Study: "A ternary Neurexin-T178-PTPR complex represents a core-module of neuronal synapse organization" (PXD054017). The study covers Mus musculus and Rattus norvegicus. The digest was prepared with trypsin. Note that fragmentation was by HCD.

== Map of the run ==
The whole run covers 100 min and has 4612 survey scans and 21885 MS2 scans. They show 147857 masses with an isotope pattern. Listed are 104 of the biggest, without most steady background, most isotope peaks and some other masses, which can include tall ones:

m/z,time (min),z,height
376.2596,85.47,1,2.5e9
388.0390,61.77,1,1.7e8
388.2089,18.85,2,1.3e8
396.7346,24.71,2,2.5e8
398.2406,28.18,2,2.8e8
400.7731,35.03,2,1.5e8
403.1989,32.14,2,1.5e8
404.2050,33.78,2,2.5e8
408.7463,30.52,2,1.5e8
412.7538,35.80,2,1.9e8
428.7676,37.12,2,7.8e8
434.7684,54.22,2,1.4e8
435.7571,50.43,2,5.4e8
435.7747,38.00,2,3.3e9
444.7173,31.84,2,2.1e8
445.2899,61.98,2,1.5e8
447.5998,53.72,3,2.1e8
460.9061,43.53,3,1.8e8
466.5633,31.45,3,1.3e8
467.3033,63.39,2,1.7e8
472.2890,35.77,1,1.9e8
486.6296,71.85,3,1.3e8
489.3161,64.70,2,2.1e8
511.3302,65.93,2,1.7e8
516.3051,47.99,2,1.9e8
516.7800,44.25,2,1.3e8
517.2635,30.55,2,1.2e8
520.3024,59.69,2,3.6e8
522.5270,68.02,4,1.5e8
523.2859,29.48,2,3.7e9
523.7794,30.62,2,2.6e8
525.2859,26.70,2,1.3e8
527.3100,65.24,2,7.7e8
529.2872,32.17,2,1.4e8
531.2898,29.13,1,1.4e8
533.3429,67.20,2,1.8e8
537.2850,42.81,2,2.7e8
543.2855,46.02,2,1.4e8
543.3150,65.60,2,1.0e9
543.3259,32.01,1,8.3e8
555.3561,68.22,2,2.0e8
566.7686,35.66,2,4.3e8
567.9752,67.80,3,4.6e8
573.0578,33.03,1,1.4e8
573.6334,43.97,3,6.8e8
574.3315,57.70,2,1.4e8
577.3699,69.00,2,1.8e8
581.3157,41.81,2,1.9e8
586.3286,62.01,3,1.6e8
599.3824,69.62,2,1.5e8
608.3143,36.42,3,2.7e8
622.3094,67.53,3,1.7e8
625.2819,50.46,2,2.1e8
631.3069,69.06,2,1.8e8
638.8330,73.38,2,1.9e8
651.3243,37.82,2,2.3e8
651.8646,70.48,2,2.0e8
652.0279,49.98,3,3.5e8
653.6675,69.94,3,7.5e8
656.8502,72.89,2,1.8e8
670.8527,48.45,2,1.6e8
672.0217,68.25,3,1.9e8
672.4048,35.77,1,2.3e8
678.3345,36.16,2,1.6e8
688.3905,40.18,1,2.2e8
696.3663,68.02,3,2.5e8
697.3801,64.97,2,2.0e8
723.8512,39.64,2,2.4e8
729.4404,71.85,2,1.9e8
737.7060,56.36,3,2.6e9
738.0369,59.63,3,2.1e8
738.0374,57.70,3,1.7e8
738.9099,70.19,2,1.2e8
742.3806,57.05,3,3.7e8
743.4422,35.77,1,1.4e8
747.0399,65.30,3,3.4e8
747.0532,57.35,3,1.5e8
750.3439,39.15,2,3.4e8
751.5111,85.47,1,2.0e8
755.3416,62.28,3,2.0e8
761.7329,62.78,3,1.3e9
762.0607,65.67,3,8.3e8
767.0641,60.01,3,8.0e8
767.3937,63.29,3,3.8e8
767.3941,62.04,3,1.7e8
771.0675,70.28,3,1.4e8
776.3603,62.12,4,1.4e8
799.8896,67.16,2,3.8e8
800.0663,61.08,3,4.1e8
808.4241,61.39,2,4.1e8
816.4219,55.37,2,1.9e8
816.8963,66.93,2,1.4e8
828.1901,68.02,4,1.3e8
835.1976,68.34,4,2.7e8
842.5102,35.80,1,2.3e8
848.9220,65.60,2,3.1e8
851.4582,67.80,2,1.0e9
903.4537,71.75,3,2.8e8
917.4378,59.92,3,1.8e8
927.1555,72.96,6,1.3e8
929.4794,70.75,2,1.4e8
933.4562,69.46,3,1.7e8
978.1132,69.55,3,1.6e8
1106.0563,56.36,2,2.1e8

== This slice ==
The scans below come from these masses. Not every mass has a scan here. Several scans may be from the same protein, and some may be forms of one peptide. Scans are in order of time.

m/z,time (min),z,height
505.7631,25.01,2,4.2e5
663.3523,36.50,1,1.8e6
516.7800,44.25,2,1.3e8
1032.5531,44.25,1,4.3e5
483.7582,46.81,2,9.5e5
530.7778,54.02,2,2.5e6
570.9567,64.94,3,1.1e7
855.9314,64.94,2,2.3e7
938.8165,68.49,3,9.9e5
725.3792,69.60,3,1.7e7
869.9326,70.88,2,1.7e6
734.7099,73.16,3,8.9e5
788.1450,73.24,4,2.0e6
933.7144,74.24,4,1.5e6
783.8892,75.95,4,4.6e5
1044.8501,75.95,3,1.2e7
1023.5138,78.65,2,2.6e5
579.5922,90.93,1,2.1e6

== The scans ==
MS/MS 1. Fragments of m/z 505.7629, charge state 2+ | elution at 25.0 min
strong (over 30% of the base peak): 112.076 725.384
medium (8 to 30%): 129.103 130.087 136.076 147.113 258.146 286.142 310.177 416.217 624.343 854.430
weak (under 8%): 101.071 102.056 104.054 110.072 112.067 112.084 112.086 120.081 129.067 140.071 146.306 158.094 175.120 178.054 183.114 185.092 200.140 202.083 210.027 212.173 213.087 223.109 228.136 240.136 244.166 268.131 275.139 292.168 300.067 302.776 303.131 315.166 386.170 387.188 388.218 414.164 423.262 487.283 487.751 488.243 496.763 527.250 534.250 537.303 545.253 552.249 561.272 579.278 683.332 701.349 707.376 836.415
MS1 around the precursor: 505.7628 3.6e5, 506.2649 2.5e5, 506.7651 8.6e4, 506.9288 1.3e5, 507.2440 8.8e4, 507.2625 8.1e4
Explained peaks: immonium E at 102.056 | a1 at 129.103 | y1-17 at 130.087 | immonium Y at 136.076 | y1 at 147.113 | internal-NL-28 at 200.140 | internal-SN at 202.083 | internal-NL at 228.136 | a2 at 258.146 | b2-18 at 268.131 | b2 at 286.142 | y2-18 at 292.168 | internal-TSN at 303.131 | y2 at 310.177 | internal-SNL at 315.166 | b3 at 387.188 | internal-TSNL at 416.217 | y3 at 423.262 | precursor-18^2+ at 496.763 | y4 at 537.303 | y5 at 624.343 | b6-18 at 683.332 | b6 at 701.349 | y6-18 at 707.376 | y6 at 725.384 | y7-18 at 836.415 | y7 at 854.430
First choice: (fo)-KETSNLYK
Match probability: 70%
Runners-up: K(fo)ETSNLYK [20%]
The peaks do not settle the modification site.
Protein: Protein NipSnap homolog 1 (Nipsnap1, O55125, Mus musculus)

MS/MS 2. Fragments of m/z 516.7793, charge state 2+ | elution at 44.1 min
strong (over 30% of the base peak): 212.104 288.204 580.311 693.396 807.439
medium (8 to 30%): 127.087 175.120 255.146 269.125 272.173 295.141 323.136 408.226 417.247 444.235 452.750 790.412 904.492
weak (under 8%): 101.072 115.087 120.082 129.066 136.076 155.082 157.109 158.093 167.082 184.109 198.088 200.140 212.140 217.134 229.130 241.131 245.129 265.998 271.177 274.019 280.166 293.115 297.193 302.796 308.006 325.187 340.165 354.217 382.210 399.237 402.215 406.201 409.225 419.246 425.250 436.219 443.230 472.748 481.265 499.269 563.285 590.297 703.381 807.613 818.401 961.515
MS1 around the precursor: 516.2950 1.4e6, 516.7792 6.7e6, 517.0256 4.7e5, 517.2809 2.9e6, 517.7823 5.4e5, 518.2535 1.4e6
Explained peaks: a2 at 101.072 | internal-GP-28 at 127.087 | b2 at 129.066 | immonium Y at 136.076 | internal-GP at 155.082 | y1-18 at 157.109 | y1-17 at 158.093 | y1 at 175.120 | internal-PN-28 at 184.109 | internal-PN at 212.104 | internal-GPN at 269.125 | y2-17 at 271.177 | y2 at 288.204 | internal-YE at 293.115 | b4-17 at 323.136 | internal-PNI at 325.187 | b4 at 340.165 | internal-GPNI at 382.210 | y3-18 at 399.237 | internal-IYE at 406.201 | y3 at 417.247 | b5-17 at 436.219 | y7-17^2+ at 444.235 | y7^2+ at 452.750 | y8-17^2+ at 472.748 | y8^2+ at 481.265 | y4-17 at 563.285 | y4 at 580.311 | y5 at 693.396 | y6-17 at 790.412 | y6 at 807.439 | y7 at 904.492 | y8 at 961.515
First choice: AGPNIYELR
Match probability: 99%
Protein: Protein NipSnap homolog 1 (Nipsnap1, O55125, Mus musculus)

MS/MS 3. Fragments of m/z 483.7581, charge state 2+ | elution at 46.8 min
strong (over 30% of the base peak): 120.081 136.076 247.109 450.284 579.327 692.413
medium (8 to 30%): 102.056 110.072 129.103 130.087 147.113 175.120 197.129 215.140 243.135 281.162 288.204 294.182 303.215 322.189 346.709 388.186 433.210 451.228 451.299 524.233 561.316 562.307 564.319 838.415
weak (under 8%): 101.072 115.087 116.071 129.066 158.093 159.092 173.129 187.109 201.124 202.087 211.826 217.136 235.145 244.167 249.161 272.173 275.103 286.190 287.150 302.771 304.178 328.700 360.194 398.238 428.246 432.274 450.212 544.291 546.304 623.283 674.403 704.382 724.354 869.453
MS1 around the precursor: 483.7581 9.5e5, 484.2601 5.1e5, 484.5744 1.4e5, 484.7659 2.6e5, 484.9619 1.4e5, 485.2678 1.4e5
Explained peaks: immonium E at 102.056 | immonium F at 120.081 | y1-18 at 129.103 | y1-17 at 130.087 | immonium Y at 136.076 | y1 at 147.113 | internal-LE-28 at 215.140 | internal-LE at 243.135 | a2 at 247.109 | b2 at 275.103 | y4-18^2+ at 281.162 | y2-17 at 286.190 | y2 at 303.215 | internal-FR at 304.178 | y5^2+ at 346.709 | a3 at 360.194 | b3 at 388.186 | y6^2+ at 428.246 | y3-18 at 432.274 | y3 at 450.284 | internal-LEFR at 546.304 | y4-18 at 561.316 | y4-17 at 562.307 | y4 at 579.327 | y5-18 at 674.403 | y5 at 692.413
First choice: (pyro)-EYLEFRK
Match probability: 90%
Protein: Protein NipSnap homolog 1 (Nipsnap1, O55125, Mus musculus)

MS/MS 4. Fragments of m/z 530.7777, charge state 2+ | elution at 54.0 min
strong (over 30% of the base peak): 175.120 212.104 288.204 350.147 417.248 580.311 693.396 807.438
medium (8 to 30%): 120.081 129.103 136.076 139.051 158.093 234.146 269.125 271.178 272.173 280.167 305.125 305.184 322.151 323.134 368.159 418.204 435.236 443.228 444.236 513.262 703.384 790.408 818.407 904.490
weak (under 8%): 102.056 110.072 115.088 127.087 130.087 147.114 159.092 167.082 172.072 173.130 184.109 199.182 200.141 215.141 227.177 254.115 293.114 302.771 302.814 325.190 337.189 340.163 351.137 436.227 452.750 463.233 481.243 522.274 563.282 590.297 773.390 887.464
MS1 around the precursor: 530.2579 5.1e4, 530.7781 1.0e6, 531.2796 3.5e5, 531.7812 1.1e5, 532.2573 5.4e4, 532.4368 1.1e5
Against scan 2, this peptide measures about 28.00 Da heavier. Shared peaks include scan 2's y1, y2, y3, y4, y5, y6, y7 and y7^2+. Moved by the same mass: scan 2's b4 to 368.159.
Explained peaks: immonium E at 102.056 | immonium Y at 136.076 | b2-18 at 139.051 | y1-17 at 158.093 | y1 at 175.120 | internal-PN-28 at 184.109 | internal-PN at 212.104 | b3 at 254.115 | internal-GPN at 269.125 | y2-17 at 271.178 | y2 at 288.204 | internal-YE at 293.114 | internal-PNI at 325.190 | a4 at 340.163 | b4-18 at 350.147 | b4 at 368.159 | y3 at 417.248 | y7-17^2+ at 444.236 | y7^2+ at 452.750 | b5-18 at 463.233 | b5 at 481.243 | y4-17 at 563.282 | y4 at 580.311 | y5 at 693.396 | y6-17 at 790.408 | y6 at 807.438 | y7-17 at 887.464 | y7 at 904.490
First choice: (fo)-AGPNIYELR
Match probability: 90%
Protein: Protein NipSnap homolog 1 (Nipsnap1, O55125, Mus musculus)

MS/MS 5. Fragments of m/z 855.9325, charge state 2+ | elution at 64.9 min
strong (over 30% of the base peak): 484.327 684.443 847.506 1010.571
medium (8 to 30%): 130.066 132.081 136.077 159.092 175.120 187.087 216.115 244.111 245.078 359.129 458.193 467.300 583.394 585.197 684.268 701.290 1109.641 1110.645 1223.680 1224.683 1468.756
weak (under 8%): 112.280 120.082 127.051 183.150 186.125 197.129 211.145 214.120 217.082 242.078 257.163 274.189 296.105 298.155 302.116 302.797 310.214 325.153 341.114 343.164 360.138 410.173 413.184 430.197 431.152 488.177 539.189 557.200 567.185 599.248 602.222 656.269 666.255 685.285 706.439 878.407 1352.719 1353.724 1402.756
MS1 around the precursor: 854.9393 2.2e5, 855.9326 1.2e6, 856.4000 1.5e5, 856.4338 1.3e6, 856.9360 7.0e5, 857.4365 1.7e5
Explained peaks: immonium Y at 136.077 | immonium W at 159.092 | y1 at 175.120 | internal-PL-28 at 183.150 | internal-NV-28 at 186.125 | internal-VP at 197.129 | internal-PL at 211.145 | internal-NV at 214.120 | a2 at 216.115 | internal-DE-28 at 217.082 | b2 at 244.111 | internal-DE at 245.078 | y2-17 at 257.163 | y2 at 274.189 | internal-WD at 302.116 | internal-VPL at 310.214 | internal-ENV-18 at 325.153 | internal-ENV at 343.164 | internal-DENV at 458.193 | y4-17 at 467.300 | y4 at 484.327 | b4 at 488.177 | y5 at 583.394 | b5-17 at 585.197 | b5 at 602.222 | b6-17 at 684.268 | y6 at 684.443 | b6 at 701.290 | y7 at 847.506 | y8 at 1010.571 | y9 at 1109.641 | y9 13C at 1110.645 | y10 at 1223.680 | y10 13C at 1224.683 | y11 at 1352.719 | y11 13C at 1353.724
First choice: GWDENVYYTVPLVR
Match probability: 99%
Protein: Protein NipSnap homolog 1 (Nipsnap1, O55125, Mus musculus)

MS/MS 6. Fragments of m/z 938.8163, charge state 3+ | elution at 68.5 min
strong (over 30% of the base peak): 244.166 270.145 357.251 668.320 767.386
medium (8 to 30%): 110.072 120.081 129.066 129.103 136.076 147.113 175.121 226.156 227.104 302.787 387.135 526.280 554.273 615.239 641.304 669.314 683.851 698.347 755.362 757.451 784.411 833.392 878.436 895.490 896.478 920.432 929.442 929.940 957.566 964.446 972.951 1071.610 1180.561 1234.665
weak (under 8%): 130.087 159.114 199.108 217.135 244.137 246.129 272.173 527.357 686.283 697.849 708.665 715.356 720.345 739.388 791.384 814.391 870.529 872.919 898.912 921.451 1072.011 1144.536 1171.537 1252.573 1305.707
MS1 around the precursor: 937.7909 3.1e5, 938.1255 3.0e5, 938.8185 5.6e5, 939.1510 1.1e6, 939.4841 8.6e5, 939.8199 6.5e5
Explained peaks: immonium H at 110.072 | immonium F at 120.081 | y1-18 at 129.103 | y1-17 at 130.087 | immonium Y at 136.076 | y1 at 147.113 | internal-PE-28 at 199.108 | y2-18 at 226.156 | internal-PE at 227.104 | y2 at 244.166 | b2 at 270.145 | y3 at 357.251 | internal-PEC(cam) at 387.135 | a4 at 526.280 | y5 at 527.357 | b4 at 554.273 | b10^2+ at 641.304 | b5 at 668.320 | internal-PEC(cam)LDA at 686.283 | b11^2+ at 697.849 | b11^2+ 13C at 698.347 | a6 at 739.388 | b12^2+ at 755.362 | y7 at 757.451 | b6 at 767.386 | y8 at 870.529 | b7 at 895.490 | b15-18^2+ at 920.432 | b15^2+ at 929.442 | b15^2+ 13C at 929.940 | y9 at 957.566 | b16-17^2+ at 964.446 | b16^2+ at 972.951 | y10 at 1071.610 | b19^2+ at 1144.536 | b20-17^2+ at 1171.537 | y11 at 1234.665 | y12 at 1305.707
First choice: (fo)-IQFHNVKPEC(cam)LDAYNSLTEAVLPK
Match probability: 90%
Protein: Protein NipSnap homolog 1 (Nipsnap1, O55125, Mus musculus)

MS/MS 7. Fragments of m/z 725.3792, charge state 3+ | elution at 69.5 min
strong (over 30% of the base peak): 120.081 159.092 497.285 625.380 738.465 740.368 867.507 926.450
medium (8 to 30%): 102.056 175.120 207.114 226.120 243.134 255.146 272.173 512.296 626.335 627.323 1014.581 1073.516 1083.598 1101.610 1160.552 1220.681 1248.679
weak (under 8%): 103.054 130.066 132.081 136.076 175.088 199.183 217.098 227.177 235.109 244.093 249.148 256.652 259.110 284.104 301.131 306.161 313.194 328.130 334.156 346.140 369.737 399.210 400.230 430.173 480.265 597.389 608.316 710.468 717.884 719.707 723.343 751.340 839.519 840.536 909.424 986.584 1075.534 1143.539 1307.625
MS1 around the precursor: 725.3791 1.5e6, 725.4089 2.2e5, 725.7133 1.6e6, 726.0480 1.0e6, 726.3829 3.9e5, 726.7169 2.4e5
Explained peaks: immonium E at 102.056 | immonium F at 120.081 | immonium W at 159.092 | y1 at 175.120 | internal-LL-28 at 199.183 | internal-FS-28 at 207.114 | internal-FS-18 at 217.098 | internal-PQ at 226.120 | internal-LL at 227.177 | internal-FS at 235.109 | internal-LE at 243.134 | internal-NE at 244.093 | y4^2+ at 249.148 | y2-17 at 255.146 | b4^2+ at 256.652 | y2 at 272.173 | internal-WN at 301.131 | internal-FW-28 at 306.161 | b5^2+ at 313.194 | internal-FW at 334.156 | b6^2+ at 369.737 | b3 at 399.210 | y3 at 400.230 | internal-WNE at 430.173 | y4 at 497.285 | b4 at 512.296 | a5 at 597.389 | y5-18 at 608.316 | b5 at 625.380 | a6 at 710.468 | b11^2+ at 717.884 | precursor-17^3+ at 719.707 | y6-17 at 723.343 | b6 at 738.465 | y6 at 740.368 | a7 at 839.519 | b7 at 867.507 | y7-17 at 909.424 | y7 at 926.450 | a8 at 986.584 | b8 at 1014.581 | y8 at 1073.516 | b9-18 at 1083.598 | b9 at 1101.610 | y9 at 1160.552 | a10 at 1220.681 | b10 at 1248.679 | y10 at 1307.625
First choice: RNQLLLEFSFWNEPQPR
Match probability: 99%
Protein: Protein NipSnap homolog 1 (Nipsnap1, O55125, Mus musculus)

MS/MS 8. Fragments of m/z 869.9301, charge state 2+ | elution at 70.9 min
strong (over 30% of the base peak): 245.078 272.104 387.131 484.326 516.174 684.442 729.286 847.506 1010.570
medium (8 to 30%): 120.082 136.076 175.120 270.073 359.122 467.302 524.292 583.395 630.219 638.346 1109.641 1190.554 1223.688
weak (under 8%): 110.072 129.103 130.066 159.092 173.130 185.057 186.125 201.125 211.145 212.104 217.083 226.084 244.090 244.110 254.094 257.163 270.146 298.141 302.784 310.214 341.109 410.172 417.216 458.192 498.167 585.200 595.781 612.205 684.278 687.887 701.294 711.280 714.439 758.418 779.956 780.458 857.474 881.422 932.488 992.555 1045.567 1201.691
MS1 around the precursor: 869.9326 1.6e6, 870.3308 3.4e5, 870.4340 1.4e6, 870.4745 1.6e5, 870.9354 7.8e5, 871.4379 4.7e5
Compared with scan 5, this peptide measures about 28.00 Da heavier. Shared peaks include scan 5's y1, y4, y5, y6, y7, y8, y9 and y10. Moved by the same mass: scan 5's b2 to 272.104, b4 to 516.174, b5 to 630.219, b6 to 729.286.
Explained peaks: immonium Y at 136.076 | immonium W at 159.092 | internal-TV-28 at 173.130 | y1 at 175.120 | internal-TV at 201.125 | internal-PL at 211.145 | internal-DE-28 at 217.083 | a2 at 244.110 | internal-DE at 245.078 | b2-18 at 254.094 | y2-17 at 257.163 | b2 at 272.104 | internal-VPL at 310.214 | internal-DEN-18 at 341.109 | internal-DEN at 359.122 | b3 at 387.131 | internal-DENV at 458.192 | y4-17 at 467.302 | y4 at 484.326 | b4-18 at 498.167 | b4 at 516.174 | y5 at 583.395 | b5-18 at 612.205 | b5 at 630.219 | y6 at 684.442 | a6 at 701.294 | b6-18 at 711.280 | b6 at 729.286 | y7 at 847.506 | y8-18 at 992.555 | y8 at 1010.570 | y9 at 1109.641 | y10 at 1223.688
First choice: (fo)-GWDENVYYTVPLVR
Match probability: 90%
Protein: Protein NipSnap homolog 1 (Nipsnap1, O55125, Mus musculus)

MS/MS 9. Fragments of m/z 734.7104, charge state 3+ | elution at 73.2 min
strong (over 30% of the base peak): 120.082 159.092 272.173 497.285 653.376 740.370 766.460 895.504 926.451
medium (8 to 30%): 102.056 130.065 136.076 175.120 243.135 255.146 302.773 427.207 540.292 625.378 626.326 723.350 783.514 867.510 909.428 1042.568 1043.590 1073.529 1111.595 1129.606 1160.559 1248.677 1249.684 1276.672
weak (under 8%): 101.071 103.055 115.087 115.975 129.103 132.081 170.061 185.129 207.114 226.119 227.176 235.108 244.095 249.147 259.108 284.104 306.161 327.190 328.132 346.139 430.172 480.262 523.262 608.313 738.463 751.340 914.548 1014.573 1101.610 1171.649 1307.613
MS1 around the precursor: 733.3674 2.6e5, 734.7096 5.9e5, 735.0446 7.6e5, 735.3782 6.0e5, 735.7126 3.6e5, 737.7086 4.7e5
Against scan 7, this peptide measures about 27.99 Da heavier. The peaks in common include that scan's y2, y4, y4^2+, y6, y7, y8, y9 and y10. Moved by the same mass, divided by the ion's charge: scan 7's b3 to 427.207, b4 to 540.292, b5 to 653.376, b5^2+ to 327.190, b6 to 766.460.
Explained peaks: immonium Q at 101.071 | immonium E at 102.056 | immonium F at 120.082 | immonium W at 159.092 | y1 at 175.120 | internal-FS-28 at 207.114 | internal-PQ at 226.119 | internal-LL at 227.176 | internal-FS at 235.108 | internal-LE at 243.135 | internal-NE at 244.095 | y4^2+ at 249.147 | y2-17 at 255.146 | y2 at 272.173 | b5^2+ at 327.190 | b3 at 427.207 | internal-WNE at 430.172 | y4-17 at 480.262 | y4 at 497.285 | b4-17 at 523.262 | b4 at 540.292 | y5-18 at 608.313 | a5 at 625.378 | y5 at 626.326 | b5 at 653.376 | y6-17 at 723.350 | a6 at 738.463 | y6 at 740.370 | b6 at 766.460 | a7 at 867.510 | b7 at 895.504 | y7-17 at 909.428 | y7 at 926.451 | a8 at 1014.573 | b8 at 1042.568 | y8 at 1073.529 | a9 at 1101.610 | b9-18 at 1111.595 | b9 at 1129.606 | y9 at 1160.559 | a10 at 1248.677 | a10 13C at 1249.684 | b10 at 1276.672 | y10 at 1307.613
First choice: (fo)-RNQLLLEFSFWNEPQPR
Match probability: 65%
Protein: Protein NipSnap homolog 1 (Nipsnap1, O55125, Mus musculus), if the peptide is right

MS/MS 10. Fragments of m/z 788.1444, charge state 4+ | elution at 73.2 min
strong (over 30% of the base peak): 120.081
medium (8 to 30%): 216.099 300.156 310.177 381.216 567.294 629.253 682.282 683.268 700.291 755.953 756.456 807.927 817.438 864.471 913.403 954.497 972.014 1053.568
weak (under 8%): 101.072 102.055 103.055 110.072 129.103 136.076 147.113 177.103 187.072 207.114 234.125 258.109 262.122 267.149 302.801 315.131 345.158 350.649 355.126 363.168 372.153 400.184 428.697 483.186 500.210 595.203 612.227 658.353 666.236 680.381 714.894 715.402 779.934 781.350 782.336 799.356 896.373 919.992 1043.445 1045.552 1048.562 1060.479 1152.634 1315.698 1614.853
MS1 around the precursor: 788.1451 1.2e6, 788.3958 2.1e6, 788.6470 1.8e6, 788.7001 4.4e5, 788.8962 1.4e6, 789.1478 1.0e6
Explained peaks: a1 at 101.072 | immonium E at 102.055 | immonium H at 110.072 | immonium F at 120.081 | y1-18 at 129.103 | immonium Y at 136.076 | y1 at 147.113 | internal-GE at 187.072 | internal-SQ at 216.099 | b2 at 258.109 | internal-GGF at 262.122 | internal-EAV at 300.156 | y2 at 310.177 | internal-FSQ-18 at 345.158 | b3-17 at 355.126 | internal-FSQ at 363.168 | b3 at 372.153 | y3 at 381.216 | b4-17 at 483.186 | b4 at 500.210 | y4 at 567.294 | b5-17 at 612.227 | b5 at 629.253 | y10^2+ at 658.353 | y5 at 680.381 | b6-18 at 682.282 | b6-17 at 683.268 | b6 at 700.291 | y11^2+ at 714.894 | y11^2+ 13C at 715.402 | b7-18 at 781.350 | b7-17 at 782.336 | b7 at 799.356 | y13^2+ at 807.927 | y6 at 817.438 | y14^2+ at 864.471 | b9-17 at 896.373 | b9 at 913.403 | y15-17^2+ at 919.992 | y7 at 954.497 | y16^2+ at 972.014 | b10-17 at 1043.445 | y17^2+ at 1045.552 | y8 at 1053.568 | b10 at 1060.479 | y9 at 1152.634 | y10 at 1315.698 | y13 at 1614.853
First choice: QENQEAVGGFFSQIGELYVVHHLWAYK
Match probability: 99%
Protein: Protein NipSnap homolog 1 (Nipsnap1, O55125, Mus musculus)

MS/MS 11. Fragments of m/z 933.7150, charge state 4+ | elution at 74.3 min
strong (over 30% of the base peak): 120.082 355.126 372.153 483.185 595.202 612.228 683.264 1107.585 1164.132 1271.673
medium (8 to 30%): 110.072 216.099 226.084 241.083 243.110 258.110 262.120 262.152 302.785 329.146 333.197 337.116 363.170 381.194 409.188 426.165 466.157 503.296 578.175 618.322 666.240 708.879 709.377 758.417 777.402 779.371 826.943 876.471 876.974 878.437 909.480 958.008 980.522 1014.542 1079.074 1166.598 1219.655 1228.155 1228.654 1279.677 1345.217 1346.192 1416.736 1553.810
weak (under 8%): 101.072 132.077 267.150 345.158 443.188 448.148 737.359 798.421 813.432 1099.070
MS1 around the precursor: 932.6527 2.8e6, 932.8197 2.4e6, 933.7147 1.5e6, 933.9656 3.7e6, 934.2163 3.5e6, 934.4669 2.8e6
Explained peaks: immonium Q at 101.072 | immonium H at 110.072 | immonium F at 120.082 | internal-SQ at 216.099 | b2 at 241.083 | internal-NQ at 243.110 | internal-QE at 258.110 | internal-GGF at 262.120 | y2 at 262.152 | internal-QEA at 329.146 | b3-18 at 337.116 | internal-FSQ-18 at 345.158 | b3 at 355.126 | internal-FSQ at 363.170 | internal-ENQ at 372.153 | internal-GGFF at 409.188 | internal-NQEA at 443.188 | b4-17 at 466.157 | b4 at 483.185 | y4 at 503.296 | b5-17 at 595.202 | b5 at 612.228 | y5 at 618.322 | b6-17 at 666.240 | b6 at 683.264 | y11^2+ at 708.879 | y11^2+ 13C at 709.377 | y12^2+ at 777.402 | y13^2+ at 826.943 | y14^2+ at 876.471 | y14^2+ 13C at 876.974 | y7 at 909.480 | y15^2+ at 958.008 | y8 at 980.522 | y16^2+ at 1014.542 | y17^2+ at 1079.074 | y18-17^2+ at 1099.070 | y18^2+ at 1107.585 | y19^2+ at 1164.132 | y9 at 1166.598 | y20-17^2+ at 1219.655 | y20^2+ at 1228.155 | y20^2+ 13C at 1228.654 | y21^2+ at 1271.673 | y10 at 1279.677 | y22^2+ at 1345.217 | y11 at 1416.736 | y12 at 1553.810
First choice: (pyro)-QENQEAVGGFFSQIGELYVVHHLWAYKDLQSR
Match probability: 99%
Protein: Protein NipSnap homolog 1 (Nipsnap1, O55125, Mus musculus)

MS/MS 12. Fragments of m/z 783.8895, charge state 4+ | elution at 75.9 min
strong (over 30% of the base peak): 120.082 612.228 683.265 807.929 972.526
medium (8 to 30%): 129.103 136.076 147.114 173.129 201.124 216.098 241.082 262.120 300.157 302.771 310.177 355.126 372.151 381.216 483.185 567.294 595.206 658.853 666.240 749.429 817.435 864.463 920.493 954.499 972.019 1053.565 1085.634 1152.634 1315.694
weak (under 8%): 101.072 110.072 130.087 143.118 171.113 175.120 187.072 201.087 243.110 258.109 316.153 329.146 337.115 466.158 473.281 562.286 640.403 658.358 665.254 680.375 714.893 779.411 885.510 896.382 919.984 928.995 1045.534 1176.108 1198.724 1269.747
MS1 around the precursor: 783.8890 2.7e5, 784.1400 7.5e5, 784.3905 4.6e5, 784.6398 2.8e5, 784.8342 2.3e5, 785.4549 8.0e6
Relative to scan 10, the neutral mass is about 17.02 Da lighter. Shared peaks include that scan's y9, y10, y10^2+, y11^2+, y13^2+, y14^2+, y16^2+ and y17^2+. Moved by the same mass: that scan's b2 to 241.082, b3 to 355.126, b4 to 483.185, b5 to 612.228, b6 to 683.265.
Explained peaks: immonium Q at 101.072 | immonium H at 110.072 | immonium F at 120.082 | y1-18 at 129.103 | y1-17 at 130.087 | immonium Y at 136.076 | internal-AV-28 at 143.118 | y1 at 147.114 | internal-AV at 171.113 | internal-GE at 187.072 | internal-EA at 201.087 | internal-SQ at 216.098 | b2 at 241.082 | internal-NQ at 243.110 | internal-QE at 258.109 | internal-GGF at 262.120 | internal-EAV at 300.157 | y2 at 310.177 | internal-QEA at 329.146 | b3-18 at 337.115 | b3 at 355.126 | internal-ENQ at 372.151 | y3 at 381.216 | b4-17 at 466.158 | b4 at 483.185 | y4 at 567.294 | b5-17 at 595.206 | b5 at 612.228 | y10^2+ at 658.358 | b6-18 at 665.254 | b6-17 at 666.240 | y5 at 680.375 | b6 at 683.265 | y11^2+ at 714.893 | y12^2+ at 779.411 | y13^2+ at 807.929 | y6 at 817.435 | y14^2+ at 864.463 | b9 at 896.382 | y15-17^2+ at 919.984 | y15-17^2+ 13C at 920.493 | y7 at 954.499 | y16^2+ at 972.019 | y16^2+ 13C at 972.526 | y17^2+ at 1045.534 | y8 at 1053.565 | y9 at 1152.634 | y20^2+ at 1176.108 | y10 at 1315.694
First choice: (pyro)-QENQEAVGGFFSQIGELYVVHHLWAYK
Match probability: 99%
Protein: Protein NipSnap homolog 1 (Nipsnap1, O55125, Mus musculus)

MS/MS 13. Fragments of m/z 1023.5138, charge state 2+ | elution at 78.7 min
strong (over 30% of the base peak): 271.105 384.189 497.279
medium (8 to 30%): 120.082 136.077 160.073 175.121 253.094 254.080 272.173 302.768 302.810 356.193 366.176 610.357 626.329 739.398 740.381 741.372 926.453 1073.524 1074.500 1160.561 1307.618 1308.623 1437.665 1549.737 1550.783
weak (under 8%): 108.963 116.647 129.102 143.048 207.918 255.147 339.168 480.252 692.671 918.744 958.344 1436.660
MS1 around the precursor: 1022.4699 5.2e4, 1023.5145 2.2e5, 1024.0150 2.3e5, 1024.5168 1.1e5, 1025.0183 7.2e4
Against scan 7, the neutral mass is about 128.10 Da lighter. Shared peaks include that scan's y1, y2, y6, y7, y8, y9 and y10. Shifted by that mass: scan 7's b3 to 271.105 (b2 here), b4 to 384.189 (b3 here), b5 to 497.279 (b4 here), b6 to 610.357 (b5 here), b7 to 739.398 (b6 here).
Explained peaks: immonium F at 120.082 | b1 at 143.048 | y1 at 175.121 | b2-18 at 253.094 | b2-17 at 254.080 | y2-17 at 255.147 | b2 at 271.105 | y2 at 272.173 | a3 at 356.193 | b3-18 at 366.176 | b3 at 384.189 | b4-17 at 480.252 | b4 at 497.279 | b5 at 610.357 | y5 at 626.329 | b6 at 739.398 | y6 at 740.381 | y7 at 926.453 | y8 at 1073.524 | y9 at 1160.561 | y10 at 1307.618 | y11 at 1436.660 | b12 at 1549.737
First choice: (fo)-NQLLLEFSFWNEPQPR
Match probability: 90%
Protein: Protein NipSnap homolog 1 (Nipsnap1, O55125, Mus musculus)

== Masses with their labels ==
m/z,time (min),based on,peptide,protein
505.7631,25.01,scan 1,(fo)-KETSNLYK (site uncertain),Nipsnap1
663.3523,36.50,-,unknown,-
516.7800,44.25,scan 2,AGPNIYELR,Nipsnap1
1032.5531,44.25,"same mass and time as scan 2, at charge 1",AGPNIYELR,Nipsnap1
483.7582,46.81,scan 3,(pyro)-EYLEFRK,Nipsnap1
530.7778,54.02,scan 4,(fo)-AGPNIYELR,Nipsnap1
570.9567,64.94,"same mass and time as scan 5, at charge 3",GWDENVYYTVPLVR,Nipsnap1
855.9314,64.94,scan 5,GWDENVYYTVPLVR,Nipsnap1
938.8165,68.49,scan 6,(fo)-IQFHNVKPEC(cam)LDAYNSLTEAVLPK,Nipsnap1
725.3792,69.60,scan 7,RNQLLLEFSFWNEPQPR,Nipsnap1
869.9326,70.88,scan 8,(fo)-GWDENVYYTVPLVR,Nipsnap1
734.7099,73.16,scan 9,(fo)-RNQLLLEFSFWNEPQPR (uncertain),"Nipsnap1, if the peptide is right"
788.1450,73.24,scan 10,QENQEAVGGFFSQIGELYVVHHLWAYK,Nipsnap1
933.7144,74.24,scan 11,(pyro)-QENQEAVGGFFSQIGELYVVHHLWAYKDLQSR,Nipsnap1
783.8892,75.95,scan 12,(pyro)-QENQEAVGGFFSQIGELYVVHHLWAYK,Nipsnap1
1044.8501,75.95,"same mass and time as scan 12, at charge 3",(pyro)-QENQEAVGGFFSQIGELYVVHHLWAYK,Nipsnap1
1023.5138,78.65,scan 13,(fo)-NQLLLEFSFWNEPQPR,Nipsnap1
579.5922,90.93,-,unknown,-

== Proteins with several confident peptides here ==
- Scans 1, 2, 3, 4, 5, 6, 7, 8, 10, 11, 12 and 13: 9 peptides of Protein NipSnap homolog 1 (Nipsnap1, O55125, Mus musculus). These scans cover residues 66-97, 147-153, 163-188, 212-243 and 255-268 of its 284 residues. Scan 9 may belong here too.